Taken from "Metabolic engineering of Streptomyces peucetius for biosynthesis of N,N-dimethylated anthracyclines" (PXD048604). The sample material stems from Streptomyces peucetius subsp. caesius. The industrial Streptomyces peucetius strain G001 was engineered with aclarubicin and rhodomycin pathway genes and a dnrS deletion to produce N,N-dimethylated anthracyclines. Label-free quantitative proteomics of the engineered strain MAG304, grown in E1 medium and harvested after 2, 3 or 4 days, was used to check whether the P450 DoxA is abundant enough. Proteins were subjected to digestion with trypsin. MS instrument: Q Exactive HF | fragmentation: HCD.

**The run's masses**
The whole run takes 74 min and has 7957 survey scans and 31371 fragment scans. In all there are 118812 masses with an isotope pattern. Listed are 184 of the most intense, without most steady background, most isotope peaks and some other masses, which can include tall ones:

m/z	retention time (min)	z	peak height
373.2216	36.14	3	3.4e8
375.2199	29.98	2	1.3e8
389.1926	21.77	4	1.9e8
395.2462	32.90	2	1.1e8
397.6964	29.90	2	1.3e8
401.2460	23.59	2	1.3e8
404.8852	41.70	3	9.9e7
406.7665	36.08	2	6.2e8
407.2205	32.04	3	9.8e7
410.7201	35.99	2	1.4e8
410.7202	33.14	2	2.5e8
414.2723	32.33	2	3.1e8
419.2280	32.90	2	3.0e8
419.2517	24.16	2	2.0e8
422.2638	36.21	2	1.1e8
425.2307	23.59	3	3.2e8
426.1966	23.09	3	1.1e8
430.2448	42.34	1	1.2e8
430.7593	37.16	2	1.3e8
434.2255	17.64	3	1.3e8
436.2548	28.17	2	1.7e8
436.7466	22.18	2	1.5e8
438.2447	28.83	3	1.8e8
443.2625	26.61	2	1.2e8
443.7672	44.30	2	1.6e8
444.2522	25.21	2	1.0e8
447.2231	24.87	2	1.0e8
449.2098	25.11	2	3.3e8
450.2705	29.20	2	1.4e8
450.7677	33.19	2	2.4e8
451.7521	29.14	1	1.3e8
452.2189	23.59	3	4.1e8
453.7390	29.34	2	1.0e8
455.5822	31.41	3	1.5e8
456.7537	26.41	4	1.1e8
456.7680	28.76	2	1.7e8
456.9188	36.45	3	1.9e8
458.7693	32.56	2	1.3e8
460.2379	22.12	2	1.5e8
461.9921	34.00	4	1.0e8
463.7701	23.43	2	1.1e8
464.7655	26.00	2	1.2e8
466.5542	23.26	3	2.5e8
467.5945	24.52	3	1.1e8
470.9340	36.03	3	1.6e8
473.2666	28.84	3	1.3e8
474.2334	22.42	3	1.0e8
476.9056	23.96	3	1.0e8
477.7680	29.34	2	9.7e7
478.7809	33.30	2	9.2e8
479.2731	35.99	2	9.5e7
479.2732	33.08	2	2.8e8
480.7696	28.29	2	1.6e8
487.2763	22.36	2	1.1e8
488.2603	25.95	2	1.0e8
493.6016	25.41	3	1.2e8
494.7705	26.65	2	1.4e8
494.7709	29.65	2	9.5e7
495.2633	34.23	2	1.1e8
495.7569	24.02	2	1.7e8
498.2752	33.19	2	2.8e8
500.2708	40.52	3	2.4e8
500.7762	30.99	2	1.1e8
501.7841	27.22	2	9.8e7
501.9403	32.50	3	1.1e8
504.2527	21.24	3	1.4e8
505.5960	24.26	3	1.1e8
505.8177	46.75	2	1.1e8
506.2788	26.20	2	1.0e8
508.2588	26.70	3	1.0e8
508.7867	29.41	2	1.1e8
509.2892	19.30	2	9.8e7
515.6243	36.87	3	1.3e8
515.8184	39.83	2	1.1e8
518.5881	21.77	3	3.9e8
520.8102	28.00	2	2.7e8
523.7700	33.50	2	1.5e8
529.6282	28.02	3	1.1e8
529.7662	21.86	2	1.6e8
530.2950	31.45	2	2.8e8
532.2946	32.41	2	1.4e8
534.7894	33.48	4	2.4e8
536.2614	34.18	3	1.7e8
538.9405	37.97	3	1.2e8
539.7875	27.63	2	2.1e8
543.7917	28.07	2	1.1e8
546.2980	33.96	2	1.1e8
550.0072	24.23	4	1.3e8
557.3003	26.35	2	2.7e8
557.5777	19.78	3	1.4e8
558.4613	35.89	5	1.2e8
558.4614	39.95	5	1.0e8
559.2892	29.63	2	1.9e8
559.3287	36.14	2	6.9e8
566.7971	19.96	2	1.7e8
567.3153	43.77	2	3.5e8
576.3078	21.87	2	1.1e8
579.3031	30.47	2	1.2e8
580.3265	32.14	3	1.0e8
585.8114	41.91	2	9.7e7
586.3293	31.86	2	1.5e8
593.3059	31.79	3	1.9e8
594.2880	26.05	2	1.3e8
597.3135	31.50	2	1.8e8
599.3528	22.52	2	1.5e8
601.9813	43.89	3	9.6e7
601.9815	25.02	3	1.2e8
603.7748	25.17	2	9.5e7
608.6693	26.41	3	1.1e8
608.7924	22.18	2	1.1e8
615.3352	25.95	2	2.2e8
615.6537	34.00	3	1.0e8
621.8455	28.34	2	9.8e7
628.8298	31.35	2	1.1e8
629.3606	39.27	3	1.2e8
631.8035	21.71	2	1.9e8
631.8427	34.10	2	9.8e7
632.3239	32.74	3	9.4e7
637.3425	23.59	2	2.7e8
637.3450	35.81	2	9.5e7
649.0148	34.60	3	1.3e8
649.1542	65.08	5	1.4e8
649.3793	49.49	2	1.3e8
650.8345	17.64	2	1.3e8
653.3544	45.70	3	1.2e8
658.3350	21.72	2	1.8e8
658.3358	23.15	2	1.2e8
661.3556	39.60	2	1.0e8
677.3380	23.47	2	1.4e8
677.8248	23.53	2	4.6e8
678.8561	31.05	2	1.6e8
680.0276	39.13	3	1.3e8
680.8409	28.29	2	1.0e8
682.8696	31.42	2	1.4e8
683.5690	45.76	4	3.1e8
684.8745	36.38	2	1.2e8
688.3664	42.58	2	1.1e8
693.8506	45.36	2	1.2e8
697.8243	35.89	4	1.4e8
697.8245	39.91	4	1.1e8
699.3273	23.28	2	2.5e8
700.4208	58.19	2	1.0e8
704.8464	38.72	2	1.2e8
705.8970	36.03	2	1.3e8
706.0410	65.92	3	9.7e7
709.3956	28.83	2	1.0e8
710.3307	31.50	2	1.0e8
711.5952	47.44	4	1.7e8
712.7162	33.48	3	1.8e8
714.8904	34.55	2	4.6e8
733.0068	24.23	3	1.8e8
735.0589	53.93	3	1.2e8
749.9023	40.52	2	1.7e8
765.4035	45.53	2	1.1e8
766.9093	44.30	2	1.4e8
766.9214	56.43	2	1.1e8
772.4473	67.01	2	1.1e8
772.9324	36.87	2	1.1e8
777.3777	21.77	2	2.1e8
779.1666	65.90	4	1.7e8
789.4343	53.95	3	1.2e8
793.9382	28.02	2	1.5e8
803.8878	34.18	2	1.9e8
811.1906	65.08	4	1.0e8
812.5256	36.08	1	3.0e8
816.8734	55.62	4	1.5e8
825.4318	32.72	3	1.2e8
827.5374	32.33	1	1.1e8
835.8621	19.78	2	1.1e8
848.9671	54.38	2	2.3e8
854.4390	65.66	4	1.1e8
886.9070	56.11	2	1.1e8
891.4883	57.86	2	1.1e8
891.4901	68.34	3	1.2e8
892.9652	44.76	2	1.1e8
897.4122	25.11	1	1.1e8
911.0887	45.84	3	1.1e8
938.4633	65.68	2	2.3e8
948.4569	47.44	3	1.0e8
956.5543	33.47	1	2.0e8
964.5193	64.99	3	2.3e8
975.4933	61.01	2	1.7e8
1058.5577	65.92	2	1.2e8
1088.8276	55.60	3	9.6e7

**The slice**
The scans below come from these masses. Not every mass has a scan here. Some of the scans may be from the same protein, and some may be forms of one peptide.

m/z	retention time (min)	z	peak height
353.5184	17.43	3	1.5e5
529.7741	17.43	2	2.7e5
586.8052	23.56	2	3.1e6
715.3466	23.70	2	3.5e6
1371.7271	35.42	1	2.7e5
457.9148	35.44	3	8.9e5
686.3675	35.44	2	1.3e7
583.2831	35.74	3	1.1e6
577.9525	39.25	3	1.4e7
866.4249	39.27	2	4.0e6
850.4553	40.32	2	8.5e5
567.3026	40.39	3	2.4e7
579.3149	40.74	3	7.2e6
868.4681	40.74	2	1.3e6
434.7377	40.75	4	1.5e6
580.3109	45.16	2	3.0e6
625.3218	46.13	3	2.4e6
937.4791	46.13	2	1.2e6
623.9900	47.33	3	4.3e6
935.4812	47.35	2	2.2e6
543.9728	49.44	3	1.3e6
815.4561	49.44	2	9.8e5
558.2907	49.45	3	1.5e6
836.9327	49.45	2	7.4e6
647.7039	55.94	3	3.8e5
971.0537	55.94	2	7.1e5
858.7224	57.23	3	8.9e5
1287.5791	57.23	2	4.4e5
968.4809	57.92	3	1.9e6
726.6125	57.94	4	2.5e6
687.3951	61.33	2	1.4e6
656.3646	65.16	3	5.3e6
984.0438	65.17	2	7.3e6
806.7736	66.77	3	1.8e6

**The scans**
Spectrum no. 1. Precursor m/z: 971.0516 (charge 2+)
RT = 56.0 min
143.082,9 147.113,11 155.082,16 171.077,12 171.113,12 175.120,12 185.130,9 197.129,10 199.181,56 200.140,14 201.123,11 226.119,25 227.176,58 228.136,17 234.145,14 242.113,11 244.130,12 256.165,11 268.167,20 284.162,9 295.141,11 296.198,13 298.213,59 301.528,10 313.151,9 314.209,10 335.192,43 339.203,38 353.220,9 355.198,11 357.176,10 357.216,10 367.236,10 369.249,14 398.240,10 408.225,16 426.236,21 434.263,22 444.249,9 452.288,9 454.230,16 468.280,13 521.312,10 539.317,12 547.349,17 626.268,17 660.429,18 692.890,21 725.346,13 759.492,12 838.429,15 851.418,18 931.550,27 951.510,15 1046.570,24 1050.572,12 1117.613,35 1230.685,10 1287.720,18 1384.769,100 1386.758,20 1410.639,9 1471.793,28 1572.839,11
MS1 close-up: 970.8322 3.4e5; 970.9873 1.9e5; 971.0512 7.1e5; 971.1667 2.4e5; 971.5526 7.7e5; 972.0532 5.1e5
Interpreted peaks: y(1) +K (147.11), y(2) +S (234.15), y(3) +T (335.19), y(4) +V (434.26), y(5) +L (547.35), y(6) +L (660.43), y(7) +V (759.49), y(9) +GD (931.55), y(10) +D (1046.57), y(11) +A (1117.61), y(12) +L (1230.69), y(13) +G (1287.72), y(14) +P (1384.77), y(14)²⁺ (692.89), y(15) +S (1471.79), y(16) +T (1572.84), b(2) +LI (227.18), b(3) +A (298.21), b(4) +A (369.25), b(5)-H2O (452.29), b(6)-H2O (539.32), a(2) (199.18), internal AA (143.08), internal PG (155.08), internal GL (171.11), internal IA (185.13), internal VT (201.12), internal AAT-H2O (226.12), internal SPG (242.11), internal AAT (244.13), internal IAA (256.17), internal PGL (268.17), internal LVT-H2O (296.20), internal LVT (314.21), internal PGLA (339.20), internal SPGL (355.20), internal ATSP (357.18), internal IAAT (357.22), internal PGLAD (454.23)
Peptide: LIAATSPGLADGDVLLVTSK
Confidence: confident
Other possibilities: -
Protein: Bifunctional F420 biosynthesis protein FbiB (fbiB, A0ABY6I6T9)

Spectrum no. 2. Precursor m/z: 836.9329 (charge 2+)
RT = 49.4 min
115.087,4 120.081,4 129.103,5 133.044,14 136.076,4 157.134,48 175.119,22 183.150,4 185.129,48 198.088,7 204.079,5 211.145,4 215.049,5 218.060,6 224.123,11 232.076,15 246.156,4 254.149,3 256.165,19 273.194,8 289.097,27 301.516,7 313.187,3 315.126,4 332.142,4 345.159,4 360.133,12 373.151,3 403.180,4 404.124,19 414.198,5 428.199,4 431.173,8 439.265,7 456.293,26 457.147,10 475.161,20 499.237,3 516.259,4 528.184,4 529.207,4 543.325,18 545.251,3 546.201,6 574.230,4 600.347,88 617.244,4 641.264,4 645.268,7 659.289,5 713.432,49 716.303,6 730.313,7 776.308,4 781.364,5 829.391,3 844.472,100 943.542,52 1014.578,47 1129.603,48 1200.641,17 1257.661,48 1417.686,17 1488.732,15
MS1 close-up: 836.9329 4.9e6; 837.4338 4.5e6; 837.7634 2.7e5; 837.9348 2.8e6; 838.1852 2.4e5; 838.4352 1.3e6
Interpreted peaks: y(1) +R (175.12), y(2) +A (246.16), y(4) +PL (456.29), y(5) +S (543.33), y(6) +G (600.35), y(7) +I (713.43), y(8) +M (844.47), y(9) +V (943.54), y(10) +A (1014.58), y(11) +D (1129.60), y(12) +A (1200.64), y(13) +G (1257.66), y(14) +C[Carbamidomethyl] (1417.69), y(15) +A (1488.73), b(2) +AI (185.13), b(3) +A (256.17), b(7) (659.29), b(8) +A (730.31), b(9) +V (829.39), y(4)-NH3 (439.27), a(2) (157.13), internal PL-CO (183.15), internal AC[Carbamidomethyl]-CO (204.08), internal PL (211.15), internal C[Carbamidomethyl]G (218.06), internal AC[Carbamidomethyl] (232.08), internal AC[Carbamidomethyl]G (289.10), internal IAC[Carbamidomethyl] (345.16), internal AC[Carbamidomethyl]GA (360.13), internal C[Carbamidomethyl]GAD (404.12), imm C(cam) (133.04)
Peptide: AIAC[Carbamidomethyl]GADAVMIGSPLAR
Confidence: confident
Other possibilities: -
Protein: GuaB3 family IMP dehydrogenase-related protein (OGH68_21810, A0ABY6ID05)

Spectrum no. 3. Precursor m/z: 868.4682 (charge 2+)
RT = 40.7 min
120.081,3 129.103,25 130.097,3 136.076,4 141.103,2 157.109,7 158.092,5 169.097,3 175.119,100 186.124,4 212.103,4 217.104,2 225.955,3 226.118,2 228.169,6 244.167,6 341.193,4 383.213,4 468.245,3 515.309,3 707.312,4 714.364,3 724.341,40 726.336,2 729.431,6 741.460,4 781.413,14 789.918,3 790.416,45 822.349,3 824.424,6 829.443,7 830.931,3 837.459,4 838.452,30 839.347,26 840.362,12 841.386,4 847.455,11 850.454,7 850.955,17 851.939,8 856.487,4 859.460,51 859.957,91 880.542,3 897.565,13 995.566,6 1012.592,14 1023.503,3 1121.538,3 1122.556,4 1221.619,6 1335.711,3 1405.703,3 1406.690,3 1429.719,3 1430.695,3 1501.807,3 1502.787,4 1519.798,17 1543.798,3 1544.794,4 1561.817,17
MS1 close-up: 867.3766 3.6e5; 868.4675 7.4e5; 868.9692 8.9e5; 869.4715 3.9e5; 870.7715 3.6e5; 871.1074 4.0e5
Interpreted peaks: y(1) +R (175.12), y(4) +PSR (515.31), y(8) (897.57), y(9) +D (1012.59), y(14)²⁺ (790.42), b(6) (724.34), b(9) +DIA (1023.50), b(10) +V (1122.56), b(11) +V (1221.62), b(13) +PS (1405.70), b(14) +R (1561.82), b(14)²⁺ (781.41), y(1)-H2O (157.11), y(1)-NH3 (158.09), y(8)-NH3 (880.54), y(9)-NH3 (995.57), b(6)-NH3 (707.31), b(7)-NH3 (822.35), b(14)-H2O (1543.80), b(14)-NH3 (1544.79), precursor-H2O²⁺ (859.46), precursor-NH3²⁺ (859.96), internal PSR (341.19), imm F (120.08), imm Y (136.08)
Peptide: RAYAFDDIAVVPSRR
Confidence: confident
Other possibilities: -
Protein: GuaB3 family IMP dehydrogenase-related protein (OGH68_21810, A0ABY6ID05)

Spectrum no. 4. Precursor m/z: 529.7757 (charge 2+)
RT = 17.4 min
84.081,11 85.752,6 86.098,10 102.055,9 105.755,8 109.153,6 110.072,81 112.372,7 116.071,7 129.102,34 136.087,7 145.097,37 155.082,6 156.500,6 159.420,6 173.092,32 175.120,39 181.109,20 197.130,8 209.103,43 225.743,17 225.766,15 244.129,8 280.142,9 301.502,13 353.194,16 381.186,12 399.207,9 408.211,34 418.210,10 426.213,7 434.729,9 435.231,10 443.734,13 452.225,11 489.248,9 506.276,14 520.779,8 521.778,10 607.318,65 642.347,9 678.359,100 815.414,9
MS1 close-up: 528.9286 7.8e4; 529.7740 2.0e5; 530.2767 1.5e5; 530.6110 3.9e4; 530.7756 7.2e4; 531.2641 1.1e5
Interpreted peaks: y(1) +R (175.12), y(3) +PY (435.23), y(4) +A (506.28), y(5) +T (607.32), y(6) +A (678.36), y(7) +H (815.41), y(7)²⁺ (408.21), y(8)²⁺ +A (443.73), b(2) +TA (173.09), b(3) +A (244.13), b(4) +H (381.19), b(5) +A (452.23), y(3)-NH3 (418.21), y(4)-NH3 (489.25), y(7)-H2O²⁺ (399.21), y(8)-H2O²⁺ (434.73), b(2)-H2O (155.08), a(2) (145.10), a(4) (353.19), internal AH-CO (181.11), internal AH (209.10), internal AAH (280.14), imm H (110.07)
Peptide: TAAHATAPYR
Confidence: confident
Other possibilities: -
Protein: MogA/MoaB family molybdenum cofactor biosynthesis protein (OGH68_14985, A0ABY6I6N7)

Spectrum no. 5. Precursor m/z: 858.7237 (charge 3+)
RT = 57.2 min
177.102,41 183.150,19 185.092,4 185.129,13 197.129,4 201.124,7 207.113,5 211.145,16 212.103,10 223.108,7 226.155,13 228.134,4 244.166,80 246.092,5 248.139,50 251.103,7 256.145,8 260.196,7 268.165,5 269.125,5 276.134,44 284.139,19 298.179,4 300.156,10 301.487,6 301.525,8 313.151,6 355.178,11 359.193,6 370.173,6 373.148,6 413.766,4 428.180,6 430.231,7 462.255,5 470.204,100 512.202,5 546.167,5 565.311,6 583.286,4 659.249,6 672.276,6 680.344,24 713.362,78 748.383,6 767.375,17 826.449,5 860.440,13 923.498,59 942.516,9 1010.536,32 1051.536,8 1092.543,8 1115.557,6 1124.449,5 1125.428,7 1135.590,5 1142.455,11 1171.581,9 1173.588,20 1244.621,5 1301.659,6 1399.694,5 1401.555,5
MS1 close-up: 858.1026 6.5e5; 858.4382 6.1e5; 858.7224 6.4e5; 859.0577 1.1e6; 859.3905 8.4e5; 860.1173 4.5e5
Interpreted peaks: y(2) +PK (244.17), y(3) +D (359.19), y(4) +A (430.23), y(6) +PW (713.36), y(7) +L (826.45), y(8) +P (923.50), y(8)²⁺ (462.26), y(9) +S (1010.54), y(10) +Y (1173.59), y(11) +A (1244.62), y(12) +G (1301.66), b(2) +AL (185.13), b(3) +D (300.16), b(6) +DDE (659.25), b(12) (1142.46), b(15) +MGA (1401.56), y(2)-H2O (226.16), b(5)-H2O (512.20), b(12)-H2O (1124.45), b(12)-NH3 (1125.43), internal GGM (246.09), internal GPN (269.13), internal PNT (313.15), internal PWA (355.18), internal GPNT (370.17), internal WAD (373.15), internal PWAD (470.20), internal PLPWA (565.31), internal PLPWAD (680.34)
Peptide: ALDDDEGPNTGGMGAYSPLPWADPK
Confidence: confident
Other possibilities: -

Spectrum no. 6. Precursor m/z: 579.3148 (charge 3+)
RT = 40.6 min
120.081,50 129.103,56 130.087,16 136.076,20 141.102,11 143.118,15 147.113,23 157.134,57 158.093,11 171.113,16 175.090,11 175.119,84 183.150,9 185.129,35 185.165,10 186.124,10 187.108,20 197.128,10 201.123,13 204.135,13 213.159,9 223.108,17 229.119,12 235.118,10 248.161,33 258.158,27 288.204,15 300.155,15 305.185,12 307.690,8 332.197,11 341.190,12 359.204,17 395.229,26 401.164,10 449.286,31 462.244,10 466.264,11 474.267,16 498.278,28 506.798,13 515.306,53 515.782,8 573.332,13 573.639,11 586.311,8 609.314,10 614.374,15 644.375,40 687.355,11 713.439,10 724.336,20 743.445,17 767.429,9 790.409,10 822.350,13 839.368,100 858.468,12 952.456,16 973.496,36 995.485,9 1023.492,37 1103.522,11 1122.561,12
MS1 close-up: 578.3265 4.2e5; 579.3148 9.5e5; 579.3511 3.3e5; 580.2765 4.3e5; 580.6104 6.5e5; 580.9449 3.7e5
The same neutral mass as scan 3, in a different charge state and at about the same time. The peaks in common include scan 3's b(6), b(9), b(10), y(1), y(4) and y(14)²⁺.
Interpreted peaks: y(1) +R (175.12), y(4) +PSR (515.31), y(4)²⁺ (258.16), y(5) +V (614.37), y(5)²⁺ (307.69), y(6) +V (713.44), y(8)²⁺ +IA (449.29), y(9)²⁺ +D (506.80), y(14)²⁺ (790.41), b(4) (462.24), b(5) +F (609.31), b(6) +D (724.34), b(7) +D (839.37), b(8) +I (952.46), b(9) +A (1023.49), b(10) +V (1122.56), y(1)-NH3 (158.09), y(4)-NH3 (498.28), b(7)-NH3 (822.35), precursor-NH3³⁺ (573.64), internal AV-CO (143.12), internal IA-CO (157.13), internal AV (171.11), internal IA (185.13), internal VP (197.13), internal DI-CO (201.12), internal DI (229.12), internal DIA (300.16), imm F (120.08), imm Y (136.08)
Peptide: RAYAFDDIAVVPSRR
Confidence: confident
Other possibilities: -
Protein: GuaB3 family IMP dehydrogenase-related protein (OGH68_21810, A0ABY6ID05)

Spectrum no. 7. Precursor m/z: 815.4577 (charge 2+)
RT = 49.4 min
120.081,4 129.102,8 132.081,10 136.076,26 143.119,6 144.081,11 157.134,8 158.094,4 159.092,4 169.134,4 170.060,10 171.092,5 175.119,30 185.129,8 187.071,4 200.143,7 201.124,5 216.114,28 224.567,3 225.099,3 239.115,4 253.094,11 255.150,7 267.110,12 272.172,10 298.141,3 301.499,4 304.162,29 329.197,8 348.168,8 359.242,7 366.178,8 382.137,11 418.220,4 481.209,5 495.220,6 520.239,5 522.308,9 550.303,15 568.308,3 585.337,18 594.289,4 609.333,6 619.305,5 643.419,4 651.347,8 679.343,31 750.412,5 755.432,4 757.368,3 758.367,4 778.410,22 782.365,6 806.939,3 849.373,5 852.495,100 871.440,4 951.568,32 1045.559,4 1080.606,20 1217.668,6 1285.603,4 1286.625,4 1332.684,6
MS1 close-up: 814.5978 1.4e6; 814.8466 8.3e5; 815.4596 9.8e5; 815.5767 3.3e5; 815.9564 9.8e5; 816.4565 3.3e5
Interpreted peaks: y(1) +R (175.12), y(3) +AI (359.24), y(5) +PE (585.34), y(7) +GI (755.43), y(8) +P (852.50), y(9) +V (951.57), y(10) +E (1080.61), y(11) +H (1217.67), y(11)²⁺ (609.33), y(12) +D (1332.68), b(2) +AL (185.13), b(5) +LDH (550.30), b(6) +E (679.34), b(7) +V (778.41), b(10) +PGI (1045.56), y(1)-NH3 (158.09), y(5)-NH3 (568.31), a(2) (157.13), a(6) (651.35), a(7) (750.41), precursor-NH3²⁺ (806.94), internal DH-CO (225.10), internal HE-CO (239.12), internal DH (253.09), internal HE (267.11), internal PEA (298.14), internal LDH (366.18), internal DHE (382.14), internal LDHE (495.22)
Peptide: ALLDHEVPGIPEAIR
Confidence: confident
Other possibilities: -
Protein: MogA/MoaB family molybdenum cofactor biosynthesis protein (OGH68_14985, A0ABY6I6N7)

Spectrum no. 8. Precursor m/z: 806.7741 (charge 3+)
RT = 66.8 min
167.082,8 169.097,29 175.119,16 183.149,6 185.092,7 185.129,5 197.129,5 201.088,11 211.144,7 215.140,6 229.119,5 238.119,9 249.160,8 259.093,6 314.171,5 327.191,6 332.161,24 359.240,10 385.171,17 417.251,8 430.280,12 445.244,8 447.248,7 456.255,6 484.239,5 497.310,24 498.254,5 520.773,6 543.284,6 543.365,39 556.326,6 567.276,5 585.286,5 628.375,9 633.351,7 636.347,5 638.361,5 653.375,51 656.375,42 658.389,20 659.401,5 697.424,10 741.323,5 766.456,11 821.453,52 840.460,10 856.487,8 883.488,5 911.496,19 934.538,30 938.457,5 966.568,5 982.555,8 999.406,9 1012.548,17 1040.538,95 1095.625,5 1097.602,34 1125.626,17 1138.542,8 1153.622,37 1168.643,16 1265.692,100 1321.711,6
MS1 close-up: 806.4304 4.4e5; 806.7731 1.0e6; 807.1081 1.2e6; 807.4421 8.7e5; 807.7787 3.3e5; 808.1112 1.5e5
Interpreted peaks: no assignments
Peptide: unknown

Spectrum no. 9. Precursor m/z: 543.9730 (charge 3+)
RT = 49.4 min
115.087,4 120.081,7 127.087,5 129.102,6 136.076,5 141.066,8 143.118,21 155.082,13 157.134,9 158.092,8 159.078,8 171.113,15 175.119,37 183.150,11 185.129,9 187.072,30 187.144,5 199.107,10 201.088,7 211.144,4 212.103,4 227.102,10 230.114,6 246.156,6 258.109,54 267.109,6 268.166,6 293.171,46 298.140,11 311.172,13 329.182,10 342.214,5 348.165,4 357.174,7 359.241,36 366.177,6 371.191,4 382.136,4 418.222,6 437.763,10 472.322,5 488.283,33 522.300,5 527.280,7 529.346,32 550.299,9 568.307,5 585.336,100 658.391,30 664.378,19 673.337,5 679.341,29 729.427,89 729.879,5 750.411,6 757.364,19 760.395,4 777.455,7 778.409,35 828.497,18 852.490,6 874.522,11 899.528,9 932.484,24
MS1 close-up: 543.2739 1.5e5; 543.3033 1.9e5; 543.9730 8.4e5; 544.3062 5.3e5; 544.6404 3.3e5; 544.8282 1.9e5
Same neutral mass as scan 7, in a different charge state and at about the same time. Shared peaks include that scan's b(2), b(5), b(6), b(7), y(1), y(3), y(5) and y(8).
Interpreted peaks: y(1) +R (175.12), y(3) +AI (359.24), y(4) +E (488.28), y(5) +P (585.34), y(5)²⁺ (293.17), y(8) +PGI (852.49), b(2) +AL (185.13), b(5) +LDH (550.30), b(6) +E (679.34), b(7) +V (778.41), b(9) +PG (932.48), y(1)-NH3 (158.09), y(3)-NH3 (342.21), y(5)-NH3 (568.31), b(7)-H2O (760.40), a(2) (157.13), a(5) (522.30), a(7) (750.41), internal PGI (268.17), internal PEA (298.14), internal LDH (366.18), internal DHE (382.14)
Peptide: ALLDHEVPGIPEAIR
Confidence: confident
Other possibilities: -
Protein: MogA/MoaB family molybdenum cofactor biosynthesis protein (OGH68_14985, A0ABY6I6N7)

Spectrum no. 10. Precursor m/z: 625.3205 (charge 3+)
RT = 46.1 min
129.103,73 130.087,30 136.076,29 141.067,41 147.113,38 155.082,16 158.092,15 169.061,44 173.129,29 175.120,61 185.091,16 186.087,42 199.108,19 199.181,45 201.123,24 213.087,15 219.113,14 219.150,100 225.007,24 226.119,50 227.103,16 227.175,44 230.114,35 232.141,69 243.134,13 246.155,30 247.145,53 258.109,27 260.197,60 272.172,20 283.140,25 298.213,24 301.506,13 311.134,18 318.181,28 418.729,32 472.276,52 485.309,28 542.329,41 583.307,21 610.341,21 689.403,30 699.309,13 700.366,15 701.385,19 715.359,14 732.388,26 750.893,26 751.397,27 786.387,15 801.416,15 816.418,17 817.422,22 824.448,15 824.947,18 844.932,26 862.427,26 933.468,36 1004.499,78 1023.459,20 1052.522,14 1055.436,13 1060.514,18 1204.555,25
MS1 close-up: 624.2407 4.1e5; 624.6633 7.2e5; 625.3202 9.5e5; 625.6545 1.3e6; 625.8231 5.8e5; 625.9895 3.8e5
Interpreted peaks: y(1) +K (147.11), y(2) +L (260.20), y(4) +PQ (485.31), y(5) +G (542.33), y(6) +F (689.40), y(11)²⁺ (700.37), y(12)²⁺ +T (750.89), y(13)²⁺ +T (801.42), y(14)²⁺ +S (844.93), b(2) +AN (186.09), y(1)-H2O (129.10), y(1)-NH3 (130.09), b(2)-NH3 (169.06), b(9)-NH3 (1055.44), a(2) (158.09), internal GPQ (283.14), internal LFG (318.18), imm Y (136.08), y(12)²⁺+i (751.40)
Peptide: ANSTTYRYDLFGPQLK
Confidence: confident
Other possibilities: -

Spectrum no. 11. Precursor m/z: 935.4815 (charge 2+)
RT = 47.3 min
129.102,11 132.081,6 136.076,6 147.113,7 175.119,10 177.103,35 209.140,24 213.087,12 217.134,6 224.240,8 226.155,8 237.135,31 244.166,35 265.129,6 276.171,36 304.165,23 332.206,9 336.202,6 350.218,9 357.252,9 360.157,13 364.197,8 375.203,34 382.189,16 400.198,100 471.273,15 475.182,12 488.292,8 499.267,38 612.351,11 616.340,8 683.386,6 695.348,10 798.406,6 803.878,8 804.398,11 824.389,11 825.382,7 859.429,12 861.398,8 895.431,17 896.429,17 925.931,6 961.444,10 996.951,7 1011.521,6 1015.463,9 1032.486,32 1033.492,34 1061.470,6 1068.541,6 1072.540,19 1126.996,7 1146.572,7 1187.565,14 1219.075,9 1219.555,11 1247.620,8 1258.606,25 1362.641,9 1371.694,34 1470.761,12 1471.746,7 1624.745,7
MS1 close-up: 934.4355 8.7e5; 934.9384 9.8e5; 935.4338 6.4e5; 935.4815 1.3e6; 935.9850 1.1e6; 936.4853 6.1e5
Interpreted peaks: y(1) +K (147.11), y(2) +P (244.17), y(3) +L (357.25), y(6) +SGD (616.34), y(8) +GW (859.43), y(11) +GGV (1072.54), y(12) +D (1187.57), y(13) +A (1258.61), y(14) +I (1371.69), y(15) +V (1470.76), b(3) +YVH (400.20), b(4) +V (499.27), b(5) +I (612.35), b(6) +A (683.39), b(7) +D (798.41), b(10) +GGV (1011.52), b(11) +G (1068.54), y(1)-H2O (129.10), y(2)-H2O (226.16), b(3)-H2O (382.19), a(4) (471.27), internal VHV (336.20), internal HVI (350.22), imm Y (136.08)
Peptide: YVHVIADGGVGWSGDLPK
Confidence: confident
Other possibilities: -
Protein: GuaB3 family IMP dehydrogenase-related protein (OGH68_21810, A0ABY6ID05)
Further peaks fit a co-eluting peptide: FPDFDTIHAEYTGQRA (2+, m/z 934.44): b(3) (360.16), y(6) (695.35), y(7) (824.39), y(8) (895.43), y(9) (1032.49)

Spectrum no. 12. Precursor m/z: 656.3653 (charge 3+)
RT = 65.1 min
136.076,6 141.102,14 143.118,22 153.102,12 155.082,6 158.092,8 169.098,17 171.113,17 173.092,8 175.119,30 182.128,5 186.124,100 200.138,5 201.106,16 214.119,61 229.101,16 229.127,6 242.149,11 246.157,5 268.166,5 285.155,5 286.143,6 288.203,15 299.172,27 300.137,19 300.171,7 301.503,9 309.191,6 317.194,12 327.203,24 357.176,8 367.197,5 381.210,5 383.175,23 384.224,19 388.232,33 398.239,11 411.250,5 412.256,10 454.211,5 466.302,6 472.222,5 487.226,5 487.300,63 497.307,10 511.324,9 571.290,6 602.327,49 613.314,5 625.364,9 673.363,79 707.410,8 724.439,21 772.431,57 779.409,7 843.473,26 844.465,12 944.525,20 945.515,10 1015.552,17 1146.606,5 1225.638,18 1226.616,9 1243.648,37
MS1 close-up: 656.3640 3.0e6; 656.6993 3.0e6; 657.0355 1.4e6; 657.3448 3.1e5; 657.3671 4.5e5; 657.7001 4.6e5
Interpreted peaks: y(1) +R (175.12), y(2) +A (246.16), y(3) +A (317.19), y(4) +A (388.23), y(5) +V (487.30), y(6) +D (602.33), y(7) +A (673.36), y(8) +V (772.43), y(9) +A (843.47), y(10) +T (944.53), y(11) +A (1015.55), y(12) +M (1146.61), y(13) +P (1243.65), b(2) +NV (214.12), b(3) +L (327.20), b(4) +G (384.22), b(5) +I (497.31), b(6) +Q (625.36), b(7) +V (724.44), y(1)-NH3 (158.09), y(2)-NH3 (229.13), y(3)-NH3 (300.17), y(13)-H2O (1225.64), y(13)-NH3 (1226.62), y(13)-H2O²⁺ (613.31), b(3)-H2O (309.19), b(4)-NH3 (367.20), b(7)-NH3 (707.41), a(2) (186.12), internal LG-CO (143.12), internal AT-H2O (155.08), internal LG (171.11), internal AT (173.09), internal PM-CO (201.11), internal PM (229.10), internal IQ (242.15), internal VAD (286.14), internal GIQ (299.17), internal PMA (300.14), internal AVAD (357.18), internal GIQV (398.24), internal LGIQ (412.26), internal PMATA (472.22), internal PMATAV (571.29)
Peptide: NVLGIQVPMATAVADVAAAR
Confidence: confident
Other possibilities: -
Protein: GuaB3 family IMP dehydrogenase-related protein (OGH68_21810, A0ABY6ID05)

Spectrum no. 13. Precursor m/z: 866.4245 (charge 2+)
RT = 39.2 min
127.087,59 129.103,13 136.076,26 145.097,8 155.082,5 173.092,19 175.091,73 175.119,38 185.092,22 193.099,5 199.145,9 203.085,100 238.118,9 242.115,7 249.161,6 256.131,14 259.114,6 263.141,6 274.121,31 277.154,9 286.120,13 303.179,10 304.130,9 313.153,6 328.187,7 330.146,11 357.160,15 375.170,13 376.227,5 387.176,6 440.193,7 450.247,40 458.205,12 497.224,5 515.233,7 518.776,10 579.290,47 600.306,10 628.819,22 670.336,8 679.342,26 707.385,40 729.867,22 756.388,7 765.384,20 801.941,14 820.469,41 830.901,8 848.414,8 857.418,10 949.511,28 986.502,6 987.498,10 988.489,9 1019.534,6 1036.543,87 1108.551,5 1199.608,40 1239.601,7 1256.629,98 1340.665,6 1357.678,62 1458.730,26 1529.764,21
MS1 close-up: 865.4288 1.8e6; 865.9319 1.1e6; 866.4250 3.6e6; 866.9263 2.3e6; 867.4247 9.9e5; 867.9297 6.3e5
Interpreted peaks: y(1) +R (175.12), y(2) +Q (303.18), y(3) +F (450.25), y(4) +E (579.29), y(5) +K (707.39), y(6) +L (820.47), y(7) +E (949.51), y(8) +S (1036.54), y(8)²⁺ (518.78), y(9) +Y (1199.61), y(9)²⁺ (600.31), y(10) +G (1256.63), y(10)²⁺ (628.82), y(11) +T (1357.68), y(11)²⁺ (679.34), y(12) +T (1458.73), y(12)²⁺ (729.87), y(13) +A (1529.76), y(13)²⁺ (765.38), y(14)²⁺ +M (830.90), b(2) +AM (203.09), b(3) +A (274.12), b(4) +T (375.17), y(10)-NH3 (1239.60), y(11)-H2O²⁺ (670.34), b(4)-H2O (357.16), b(5)-H2O (458.21), b(6)-H2O (515.23), a(2) (175.09), precursor-H2O²⁺ (857.42), internal AT-CO (145.10), internal AT-H2O (155.08), internal AT (173.09), imm Y (136.08)
Peptide: AMATTGYSELKEFQR
Confidence: confident
Other possibilities: -
Protein: GuaB3 family IMP dehydrogenase-related protein (OGH68_21810, A0ABY6ID05)

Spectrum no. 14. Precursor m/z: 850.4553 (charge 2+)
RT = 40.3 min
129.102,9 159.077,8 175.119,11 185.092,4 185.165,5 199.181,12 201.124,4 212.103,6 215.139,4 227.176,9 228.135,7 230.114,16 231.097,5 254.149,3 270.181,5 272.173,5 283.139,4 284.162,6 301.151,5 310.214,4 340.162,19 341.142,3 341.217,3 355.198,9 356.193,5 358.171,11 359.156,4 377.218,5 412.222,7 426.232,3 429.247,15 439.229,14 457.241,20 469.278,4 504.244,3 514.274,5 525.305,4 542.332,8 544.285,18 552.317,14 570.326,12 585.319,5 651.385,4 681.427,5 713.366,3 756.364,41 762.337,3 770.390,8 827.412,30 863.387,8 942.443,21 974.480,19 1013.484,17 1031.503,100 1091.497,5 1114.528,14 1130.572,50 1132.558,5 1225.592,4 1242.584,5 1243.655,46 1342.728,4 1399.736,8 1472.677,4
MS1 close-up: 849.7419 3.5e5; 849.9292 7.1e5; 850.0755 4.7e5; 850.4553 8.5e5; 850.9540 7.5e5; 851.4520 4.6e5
Interpreted peaks: y(1) +R (175.12), y(3) +TT (377.22), y(4) +H (514.27), y(7) +GAA (713.37), y(8) +G (770.39), y(9) +G (827.41), y(10) +F (974.48), y(11) +G (1031.50), y(12) +V (1130.57), y(13) +L (1243.66), y(14) +V (1342.73), y(15) +G (1399.74), b(2) +TG (159.08), b(3) +A (230.11), b(4) +A (301.15), b(5) +G (358.17), b(6) +V (457.24), b(7) +L (570.33), y(11)-H2O (1013.48), b(3)-H2O (212.10), b(4)-H2O (283.14), b(5)-H2O (340.16), b(6)-H2O (439.23), b(7)-H2O (552.32), b(8)-H2O (651.39), a(6) (429.25), a(7) (542.33), internal AGV (228.14), internal GVL (270.18), internal AGVL (341.22)
Peptide: TGAAGVLVGFGGGAAHTTR
Confidence: probable
Other possibilities: -
Protein: GuaB3 family IMP dehydrogenase-related protein (OGH68_21810, A0ABY6ID05)
Further peaks fit a co-eluting peptide: LLTEQTAWPDQGSPR (2+, m/z 849.93): b(2) (227.18), y(2) (272.17), y(5) (544.29), y(7) (756.36), y(8) (942.44), y(10) (1114.53), y(11) (1242.58), y(13) (1472.68)

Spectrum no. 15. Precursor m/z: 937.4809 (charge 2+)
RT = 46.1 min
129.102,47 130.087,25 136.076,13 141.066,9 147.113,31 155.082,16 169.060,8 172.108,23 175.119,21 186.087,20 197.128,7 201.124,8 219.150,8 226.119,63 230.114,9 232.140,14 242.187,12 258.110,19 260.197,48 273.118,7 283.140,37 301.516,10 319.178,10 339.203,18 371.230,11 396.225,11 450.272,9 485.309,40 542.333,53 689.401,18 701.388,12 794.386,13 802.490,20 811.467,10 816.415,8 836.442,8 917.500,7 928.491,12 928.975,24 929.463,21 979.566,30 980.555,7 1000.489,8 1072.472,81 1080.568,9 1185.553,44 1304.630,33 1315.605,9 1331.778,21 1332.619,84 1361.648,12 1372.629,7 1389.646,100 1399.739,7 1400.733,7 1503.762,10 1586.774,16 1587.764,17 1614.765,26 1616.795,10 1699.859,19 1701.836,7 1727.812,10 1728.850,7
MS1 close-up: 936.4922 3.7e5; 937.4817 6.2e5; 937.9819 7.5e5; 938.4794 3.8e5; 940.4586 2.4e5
Same neutral mass as scan 10, at another charge and at about the same time. Shared peaks include that scan's b(2), y(1), y(2), y(4), y(5) and y(6).
Interpreted peaks: y(1) +K (147.11), y(2) +L (260.20), y(4) +PQ (485.31), y(5) +G (542.33), y(6) +F (689.40), y(7) +L (802.49), y(8) +D (917.50), y(9) +Y (1080.57), y(11) +YR (1399.74), b(2) +AN (186.09), b(3) +S (273.12), b(7) (794.39), b(9) +YD (1072.47), b(10) +L (1185.55), b(11) +F (1332.62), b(12) +G (1389.65), b(14) +PQ (1614.77), b(15) +L (1727.81), y(1)-H2O (129.10), y(1)-NH3 (130.09), y(2)-H2O (242.19), y(3)-NH3 (371.23), b(2)-NH3 (169.06), b(11)-NH3 (1315.61), b(12)-NH3 (1372.63), a(11) (1304.63), a(12) (1361.65), precursor-NH3²⁺ (928.98), internal GP (155.08), internal PQ (226.12), internal GPQ (283.14), internal PQL (339.20), internal GPQL (396.23), imm Y (136.08), y(11)+i (1400.73)
Peptide: ANSTTYRYDLFGPQLK
Confidence: confident
Other possibilities: -

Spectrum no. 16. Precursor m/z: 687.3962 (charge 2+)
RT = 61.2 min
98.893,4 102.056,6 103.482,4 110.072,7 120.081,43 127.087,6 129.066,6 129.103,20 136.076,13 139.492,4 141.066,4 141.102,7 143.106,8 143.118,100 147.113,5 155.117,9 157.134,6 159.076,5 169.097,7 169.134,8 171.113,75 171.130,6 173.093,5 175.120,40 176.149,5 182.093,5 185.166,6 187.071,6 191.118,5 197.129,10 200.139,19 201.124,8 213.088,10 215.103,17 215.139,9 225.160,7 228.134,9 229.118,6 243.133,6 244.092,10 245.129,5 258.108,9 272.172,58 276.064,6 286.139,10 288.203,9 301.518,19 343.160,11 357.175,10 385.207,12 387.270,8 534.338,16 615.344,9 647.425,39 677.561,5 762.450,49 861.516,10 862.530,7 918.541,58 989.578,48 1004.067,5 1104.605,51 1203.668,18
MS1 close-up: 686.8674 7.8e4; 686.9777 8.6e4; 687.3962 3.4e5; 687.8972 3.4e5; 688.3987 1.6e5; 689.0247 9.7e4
Interpreted peaks: y(1) +R (175.12), y(2) +I (288.20), y(3) +V (387.27), y(4) +F (534.34), y(5) +I (647.43), y(6) +D (762.45), y(7) +V (861.52), y(8) +G (918.54), y(9) +A (989.58), y(10) +D (1104.61), y(11) +V (1203.67), b(2) +AV (171.11), b(4) +VD (385.21), a(2) (143.12), internal AG (129.07), internal DA-CO (159.08), internal DA (187.07), internal DI-CO (201.12), internal VD (215.10), internal AGV (228.13), internal DI (229.12), internal DAG (244.09), internal VDA (286.14), internal VDAG (343.16), imm F (120.08)
Peptide: AVVDAGVDIFVIR
Confidence: confident
Other possibilities: -
Protein: GuaB3 family IMP dehydrogenase-related protein (OGH68_21810, A0ABY6ID05)

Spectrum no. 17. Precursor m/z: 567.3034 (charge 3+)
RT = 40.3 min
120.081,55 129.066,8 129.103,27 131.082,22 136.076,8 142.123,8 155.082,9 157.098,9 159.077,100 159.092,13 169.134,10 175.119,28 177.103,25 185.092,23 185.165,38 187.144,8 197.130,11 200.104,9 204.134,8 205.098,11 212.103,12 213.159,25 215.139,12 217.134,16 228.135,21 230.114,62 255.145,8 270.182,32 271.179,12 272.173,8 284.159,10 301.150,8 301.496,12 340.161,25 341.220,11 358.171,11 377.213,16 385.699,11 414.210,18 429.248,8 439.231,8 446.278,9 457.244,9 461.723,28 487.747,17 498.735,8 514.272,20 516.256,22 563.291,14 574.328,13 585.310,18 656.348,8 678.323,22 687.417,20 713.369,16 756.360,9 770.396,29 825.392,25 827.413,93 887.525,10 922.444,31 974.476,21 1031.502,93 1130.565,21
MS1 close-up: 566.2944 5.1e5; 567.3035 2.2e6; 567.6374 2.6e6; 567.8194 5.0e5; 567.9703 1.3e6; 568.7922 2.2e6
The same neutral mass as scan 14, at another charge and at about the same time. Recurring here: scan 14's y(3), y(4), y(7), y(8), y(9), y(10), y(11) and y(12).
Interpreted peaks: y(1) +R (175.12), y(3) +TT (377.21), y(4) +H (514.27), y(5) +A (585.31), y(6) +A (656.35), y(7) +G (713.37), y(8) +G (770.40), y(8)²⁺ (385.70), y(9) +G (827.41), y(9)²⁺ (414.21), y(10) +F (974.48), y(10)²⁺ (487.75), y(11) +G (1031.50), y(11)²⁺ (516.26), y(12) +V (1130.57), b(2) +TG (159.08), b(3) +A (230.11), b(4) +A (301.15), b(5) +G (358.17), b(6) +V (457.24), b(3)-H2O (212.10), b(5)-H2O (340.16), b(6)-H2O (439.23), a(2) (131.08), a(6) (429.25), internal GA (129.07), internal GV-CO (129.10), internal GV (157.10), internal GF-CO (177.10), internal VL-CO (185.17), internal GAA (200.10), internal GF (205.10), internal VL (213.16), internal AGV (228.14), internal GVL (270.18), internal AGVL (341.22), imm F (120.08)
Peptide: TGAAGVLVGFGGGAAHTTR
Confidence: confident
Other possibilities: -
Protein: GuaB3 family IMP dehydrogenase-related protein (OGH68_21810, A0ABY6ID05)

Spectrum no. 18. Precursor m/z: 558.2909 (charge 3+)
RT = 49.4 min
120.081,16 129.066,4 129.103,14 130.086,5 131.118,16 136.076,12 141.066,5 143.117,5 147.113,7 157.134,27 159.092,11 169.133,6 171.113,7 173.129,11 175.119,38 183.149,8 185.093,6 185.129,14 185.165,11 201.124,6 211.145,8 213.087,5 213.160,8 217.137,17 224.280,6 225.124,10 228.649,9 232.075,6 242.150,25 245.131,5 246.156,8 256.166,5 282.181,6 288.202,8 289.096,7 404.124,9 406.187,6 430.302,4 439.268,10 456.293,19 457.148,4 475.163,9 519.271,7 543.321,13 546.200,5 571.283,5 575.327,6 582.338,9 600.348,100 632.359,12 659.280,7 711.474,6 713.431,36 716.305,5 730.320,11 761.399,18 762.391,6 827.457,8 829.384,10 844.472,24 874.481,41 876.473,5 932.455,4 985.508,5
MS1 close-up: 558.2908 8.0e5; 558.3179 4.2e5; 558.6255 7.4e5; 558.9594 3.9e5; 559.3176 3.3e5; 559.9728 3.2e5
Same neutral mass as scan 2, in a different charge state and at about the same time. Recurring here: scan 2's b(9), y(1), y(2), y(4), y(5), y(6), y(7) and y(8).
Interpreted peaks: y(1) +R (175.12), y(2) +A (246.16), y(4) +PL (456.29), y(4)²⁺ (228.65), y(5) +S (543.32), y(6) +G (600.35), y(7) +I (713.43), y(8) +M (844.47), b(2) +AI (185.13), b(3) +A (256.17), b(7) (659.28), b(8) +A (730.32), b(9) +V (829.38), y(4)-NH3 (439.27), y(6)-H2O (582.34), a(2) (157.13), internal GA (129.07), internal AV-CO (143.12), internal AV (171.11), internal PL-CO (183.15), internal SP (185.09), internal PL (211.15), internal MI-CO (217.14), internal AC[Carbamidomethyl] (232.08), internal MI (245.13), internal PLA (282.18), internal AC[Carbamidomethyl]G (289.10), internal C[Carbamidomethyl]GAD (404.12)
Peptide: AIAC[Carbamidomethyl]GADAVMIGSPLAR
Confidence: confident
Other possibilities: -
Protein: GuaB3 family IMP dehydrogenase-related protein (OGH68_21810, A0ABY6ID05)

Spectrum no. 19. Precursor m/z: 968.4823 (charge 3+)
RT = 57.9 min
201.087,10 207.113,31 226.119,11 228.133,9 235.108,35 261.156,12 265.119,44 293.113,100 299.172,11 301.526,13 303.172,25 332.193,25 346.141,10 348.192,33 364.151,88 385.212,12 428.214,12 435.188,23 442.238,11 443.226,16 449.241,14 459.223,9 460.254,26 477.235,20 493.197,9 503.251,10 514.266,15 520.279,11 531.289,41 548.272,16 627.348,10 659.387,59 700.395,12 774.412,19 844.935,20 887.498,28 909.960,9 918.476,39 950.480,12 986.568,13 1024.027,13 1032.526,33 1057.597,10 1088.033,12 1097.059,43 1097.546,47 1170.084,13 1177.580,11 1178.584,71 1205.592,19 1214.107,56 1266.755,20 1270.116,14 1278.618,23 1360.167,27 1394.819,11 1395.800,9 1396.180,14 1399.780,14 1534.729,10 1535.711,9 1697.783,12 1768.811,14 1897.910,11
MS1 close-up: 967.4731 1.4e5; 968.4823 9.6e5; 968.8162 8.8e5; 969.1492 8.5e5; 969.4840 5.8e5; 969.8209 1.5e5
Interpreted peaks: y(2) +NK (261.16), y(3) +A (332.19), y(4) +Q (460.25), y(5) +A (531.29), y(6) +K (659.39), y(7) +D (774.41), y(8) +L (887.50), y(9) +V (986.57), y(10) +A (1057.60), y(12) +RW (1399.78), y(12)²⁺ (700.40), y(15)²⁺ +SSD (844.94), y(16)²⁺ +F (918.48), y(18)²⁺ +EV (1032.53), y(19)²⁺ +E (1097.06), y(20)²⁺ +Y (1178.58), y(21)²⁺ +A (1214.11), y(22)²⁺ +E (1278.62), y(23)²⁺ +Y (1360.17), b(3) +LAY (348.19), b(4) +E (477.24), b(5) +A (548.27), y(4)-NH3 (443.23), y(5)-NH3 (514.27), y(16)-NH3²⁺ (909.96), y(18)-NH3²⁺ (1024.03), y(19)-H2O²⁺ (1088.03), y(20)-NH3²⁺ (1170.08), y(21)-NH3²⁺ (1205.59), y(22)-NH3²⁺ (1270.12), b(4)-H2O (459.22), a(4) (449.24), a(5) (520.28), internal EA (201.09), internal AY-CO (207.11), internal AY (235.11), internal YE-CO (265.12), internal YE (293.11), internal AYE-H2O (346.14), internal AYE (364.15), internal AYEA (435.19)
Peptide: LAYEAYEEVFSSDRWAVLDKAQANK
Confidence: confident
Other possibilities: -

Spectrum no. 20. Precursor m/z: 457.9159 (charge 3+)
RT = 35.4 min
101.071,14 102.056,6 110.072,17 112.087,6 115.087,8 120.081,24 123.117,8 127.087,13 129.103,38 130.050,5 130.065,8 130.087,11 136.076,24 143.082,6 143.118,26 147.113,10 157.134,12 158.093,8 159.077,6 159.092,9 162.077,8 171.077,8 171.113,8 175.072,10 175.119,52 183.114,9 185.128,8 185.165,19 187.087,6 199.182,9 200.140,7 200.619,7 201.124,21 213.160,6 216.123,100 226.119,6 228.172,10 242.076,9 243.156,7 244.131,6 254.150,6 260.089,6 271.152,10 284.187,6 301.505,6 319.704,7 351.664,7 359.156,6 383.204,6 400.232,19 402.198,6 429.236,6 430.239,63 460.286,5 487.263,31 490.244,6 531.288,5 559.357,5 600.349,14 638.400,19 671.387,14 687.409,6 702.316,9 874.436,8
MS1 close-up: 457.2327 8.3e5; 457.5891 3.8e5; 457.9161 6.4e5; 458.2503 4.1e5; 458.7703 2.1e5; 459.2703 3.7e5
Interpreted peaks: y(1) +R (175.12), y(3) +PQ (400.23), y(3)²⁺ (200.62), y(4) +S (487.26), y(5) +L (600.35), y(6) +A (671.39), b(3) +DSG (260.09), b(4) +V (359.16), y(1)-NH3 (158.09), y(3)-NH3 (383.20), b(3)-H2O (242.08), a(2) (175.07), internal SGV-H2O (226.12), internal SGV (244.13), imm Q (101.07), imm R-NH3 (112.09)
Peptide: DSGVVTAAALSPQR
Confidence: confident
Other possibilities: -
Protein: GuaB3 family IMP dehydrogenase-related protein (OGH68_21810, A0ABY6ID05)

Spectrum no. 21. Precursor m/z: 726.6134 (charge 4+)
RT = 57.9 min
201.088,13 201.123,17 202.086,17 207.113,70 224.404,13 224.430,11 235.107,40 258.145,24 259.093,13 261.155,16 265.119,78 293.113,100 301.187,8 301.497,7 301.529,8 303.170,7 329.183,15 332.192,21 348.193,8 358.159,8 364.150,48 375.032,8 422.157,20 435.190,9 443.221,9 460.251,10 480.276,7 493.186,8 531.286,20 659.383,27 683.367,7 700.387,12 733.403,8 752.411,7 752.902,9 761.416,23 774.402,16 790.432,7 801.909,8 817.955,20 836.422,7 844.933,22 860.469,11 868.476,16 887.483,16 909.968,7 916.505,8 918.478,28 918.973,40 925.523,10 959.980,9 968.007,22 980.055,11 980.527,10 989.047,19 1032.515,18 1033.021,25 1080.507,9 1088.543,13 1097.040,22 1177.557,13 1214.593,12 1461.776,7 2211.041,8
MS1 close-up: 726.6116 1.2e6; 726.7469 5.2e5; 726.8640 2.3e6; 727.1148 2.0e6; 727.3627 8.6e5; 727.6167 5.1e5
Same neutral mass as scan 19, in a different charge state and at about the same time. The peaks in common include that scan's y(6), y(7), y(8), y(12)²⁺, y(15)²⁺, y(16)²⁺, y(18)²⁺ and y(19)²⁺.
Interpreted peaks: y(2) +NK (261.16), y(3) +A (332.19), y(4) +Q (460.25), y(5) +A (531.29), y(6) +K (659.38), y(7) +D (774.40), y(8) +L (887.48), y(12)²⁺ (700.39), y(15)²⁺ +SSD (844.93), y(16)²⁺ +F (918.48), y(17)²⁺ +V (968.01), y(18)²⁺ +E (1032.52), y(19)²⁺ +E (1097.04), b(3) +LAY (348.19), y(4)-NH3 (443.22), y(15)-NH3²⁺ (836.42), y(16)-NH3²⁺ (909.97), y(19)-NH3²⁺ (1088.54), internal EEV (358.16), internal AYE (364.15), internal YEE (422.16), y(16)²⁺+i (918.97), y(18)²⁺+i (1033.02)
Peptide: LAYEAYEEVFSSDRWAVLDKAQANK
Confidence: confident
Other possibilities: -

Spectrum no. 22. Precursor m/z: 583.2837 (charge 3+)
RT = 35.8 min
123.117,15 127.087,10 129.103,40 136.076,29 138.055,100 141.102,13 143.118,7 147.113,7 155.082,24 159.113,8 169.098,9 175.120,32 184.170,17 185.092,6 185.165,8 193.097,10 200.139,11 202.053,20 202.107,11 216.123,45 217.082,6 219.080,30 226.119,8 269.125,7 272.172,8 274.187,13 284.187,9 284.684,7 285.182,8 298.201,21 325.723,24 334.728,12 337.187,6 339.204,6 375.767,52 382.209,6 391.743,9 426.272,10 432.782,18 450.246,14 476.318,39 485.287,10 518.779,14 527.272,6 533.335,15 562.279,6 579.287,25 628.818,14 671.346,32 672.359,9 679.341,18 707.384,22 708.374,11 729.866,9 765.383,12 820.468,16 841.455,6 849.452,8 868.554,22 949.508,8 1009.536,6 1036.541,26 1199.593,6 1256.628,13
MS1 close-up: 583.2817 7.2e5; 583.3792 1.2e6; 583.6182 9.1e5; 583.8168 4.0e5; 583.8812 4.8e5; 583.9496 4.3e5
Compared with scan 13, this peptide measures about 15.99 Da heavier. Recurring here: that scan's y(7), y(8), y(8)²⁺, y(10), y(10)²⁺, y(11)²⁺, y(12)²⁺ and y(13)²⁺. Shifted by that mass: scan 13's b(2) to 219.08.
Interpreted peaks: y(1) +R (175.12), y(3) +FQ (450.25), y(4) +E (579.29), y(5) +K (707.38), y(6) +L (820.47), y(7) +E (949.51), y(8) +S (1036.54), y(8)²⁺ (518.78), y(10) +GY (1256.63), y(10)²⁺ (628.82), y(11)²⁺ +T (679.34), y(12)²⁺ +T (729.87), y(13)²⁺ +A (765.38), b(2) +AM[Oxidation] (219.08), b(2)-CH4SO (155.08), b(3)-CH4SO (226.12), imm Y (136.08)
Peptide: AM[Oxidation]ATTGYSELKEFQR
Confidence: confident
Other possibilities: -
Protein: GuaB3 family IMP dehydrogenase-related protein (OGH68_21810, A0ABY6ID05)

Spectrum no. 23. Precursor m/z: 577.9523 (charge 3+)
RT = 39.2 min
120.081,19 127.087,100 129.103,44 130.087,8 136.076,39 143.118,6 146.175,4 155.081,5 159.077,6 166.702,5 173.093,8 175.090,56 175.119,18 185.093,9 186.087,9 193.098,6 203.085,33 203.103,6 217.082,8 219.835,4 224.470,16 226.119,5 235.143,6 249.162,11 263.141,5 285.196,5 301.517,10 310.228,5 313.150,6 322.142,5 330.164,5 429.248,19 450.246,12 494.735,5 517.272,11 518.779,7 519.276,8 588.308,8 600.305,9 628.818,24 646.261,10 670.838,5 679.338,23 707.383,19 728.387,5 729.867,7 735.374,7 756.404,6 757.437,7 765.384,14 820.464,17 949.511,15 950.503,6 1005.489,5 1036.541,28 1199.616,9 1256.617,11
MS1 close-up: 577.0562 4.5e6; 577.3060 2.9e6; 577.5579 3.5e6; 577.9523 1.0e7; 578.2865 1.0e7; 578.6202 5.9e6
The same neutral mass as scan 13, at another charge and at about the same time. Shared peaks include scan 13's y(8)²⁺, y(9), y(9)²⁺, y(10), y(10)²⁺, y(11)²⁺, y(12)²⁺ and y(13)²⁺.
Interpreted peaks: y(1) +R (175.12), y(3) +FQ (450.25), y(5) +KE (707.38), y(6) +L (820.46), y(7) +E (949.51), y(8) +S (1036.54), y(8)²⁺ (518.78), y(9) +Y (1199.62), y(9)²⁺ (600.31), y(10) +G (1256.62), y(10)²⁺ (628.82), y(11)²⁺ +T (679.34), y(12)²⁺ +T (729.87), y(13)²⁺ +A (765.38), b(2) +AM (203.09), a(2) (175.09), internal AT-H2O (155.08), internal TG (159.08), internal AT (173.09), internal TT-H2O (185.09), internal TT (203.10), internal SE (217.08), internal TGY (322.14), internal SEL (330.16), imm F (120.08), imm Y (136.08), y(8)²⁺+i (519.28)
Peptide: AMATTGYSELKEFQR
Confidence: confident
Other possibilities: -
Protein: GuaB3 family IMP dehydrogenase-related protein (OGH68_21810, A0ABY6ID05)

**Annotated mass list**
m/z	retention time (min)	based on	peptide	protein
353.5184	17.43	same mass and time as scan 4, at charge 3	TAAHATAPYR	MogA/MoaB family molybdenum cofactor biosynthesis protein (A0ABY6I6N7)
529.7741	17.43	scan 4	TAAHATAPYR	MogA/MoaB family molybdenum cofactor biosynthesis protein (A0ABY6I6N7)
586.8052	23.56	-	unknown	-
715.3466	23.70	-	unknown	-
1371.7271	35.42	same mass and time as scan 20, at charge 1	DSGVVTAAALSPQR	GuaB3 family IMP dehydrogenase-related protein (A0ABY6ID05)
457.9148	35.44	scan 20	DSGVVTAAALSPQR	GuaB3 family IMP dehydrogenase-related protein (A0ABY6ID05)
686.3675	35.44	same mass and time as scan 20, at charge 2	DSGVVTAAALSPQR	GuaB3 family IMP dehydrogenase-related protein (A0ABY6ID05)
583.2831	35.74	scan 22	AM[Oxidation]ATTGYSELKEFQR	GuaB3 family IMP dehydrogenase-related protein (A0ABY6ID05)
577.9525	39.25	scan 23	AMATTGYSELKEFQR	GuaB3 family IMP dehydrogenase-related protein (A0ABY6ID05)
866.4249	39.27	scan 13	AMATTGYSELKEFQR	GuaB3 family IMP dehydrogenase-related protein (A0ABY6ID05)
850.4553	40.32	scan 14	TGAAGVLVGFGGGAAHTTR	GuaB3 family IMP dehydrogenase-related protein (A0ABY6ID05)
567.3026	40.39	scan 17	TGAAGVLVGFGGGAAHTTR	GuaB3 family IMP dehydrogenase-related protein (A0ABY6ID05)
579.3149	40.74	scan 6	RAYAFDDIAVVPSRR	GuaB3 family IMP dehydrogenase-related protein (A0ABY6ID05)
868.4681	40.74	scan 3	RAYAFDDIAVVPSRR	GuaB3 family IMP dehydrogenase-related protein (A0ABY6ID05)
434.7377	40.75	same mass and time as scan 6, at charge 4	RAYAFDDIAVVPSRR	GuaB3 family IMP dehydrogenase-related protein (A0ABY6ID05)
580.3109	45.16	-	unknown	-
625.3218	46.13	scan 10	ANSTTYRYDLFGPQLK	-
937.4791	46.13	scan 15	ANSTTYRYDLFGPQLK	-
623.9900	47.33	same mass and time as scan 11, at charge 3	YVHVIADGGVGWSGDLPK	GuaB3 family IMP dehydrogenase-related protein (A0ABY6ID05)
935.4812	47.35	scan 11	YVHVIADGGVGWSGDLPK	GuaB3 family IMP dehydrogenase-related protein (A0ABY6ID05)
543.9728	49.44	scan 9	ALLDHEVPGIPEAIR	MogA/MoaB family molybdenum cofactor biosynthesis protein (A0ABY6I6N7)
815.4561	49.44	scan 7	ALLDHEVPGIPEAIR	MogA/MoaB family molybdenum cofactor biosynthesis protein (A0ABY6I6N7)
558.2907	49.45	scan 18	AIAC[Carbamidomethyl]GADAVMIGSPLAR	GuaB3 family IMP dehydrogenase-related protein (A0ABY6ID05)
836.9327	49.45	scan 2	AIAC[Carbamidomethyl]GADAVMIGSPLAR	GuaB3 family IMP dehydrogenase-related protein (A0ABY6ID05)
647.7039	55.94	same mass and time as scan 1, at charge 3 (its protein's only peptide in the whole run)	LIAATSPGLADGDVLLVTSK	fbiB (rests on one peptide)
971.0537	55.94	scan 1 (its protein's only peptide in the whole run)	LIAATSPGLADGDVLLVTSK	fbiB (rests on one peptide)
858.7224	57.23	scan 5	ALDDDEGPNTGGMGAYSPLPWADPK	-
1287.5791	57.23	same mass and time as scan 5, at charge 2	ALDDDEGPNTGGMGAYSPLPWADPK	-
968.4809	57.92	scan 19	LAYEAYEEVFSSDRWAVLDKAQANK	-
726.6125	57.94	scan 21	LAYEAYEEVFSSDRWAVLDKAQANK	-
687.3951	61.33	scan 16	AVVDAGVDIFVIR	GuaB3 family IMP dehydrogenase-related protein (A0ABY6ID05)
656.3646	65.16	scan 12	NVLGIQVPMATAVADVAAAR	GuaB3 family IMP dehydrogenase-related protein (A0ABY6ID05)
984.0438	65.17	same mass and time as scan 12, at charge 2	NVLGIQVPMATAVADVAAAR	GuaB3 family IMP dehydrogenase-related protein (A0ABY6ID05)
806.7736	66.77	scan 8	unknown	-

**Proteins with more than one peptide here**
- Scans 2, 3, 6, 11, 12, 13, 14, 16, 17, 18, 20, 22 and 23: 8 peptides of GuaB3 family IMP dehydrogenase-related protein (OGH68_21810, A0ABY6ID05). These scans cover residues 14-28, 129-142, 149-161, 207-245, 256-290 and 348-362 of its 374 residues.
- Scans 4, 7 and 9: 2 peptides of MogA/MoaB family molybdenum cofactor biosynthesis protein (OGH68_14985, A0ABY6I6N7). These scans cover residues 2-11 and 92-106 of its 168 residues.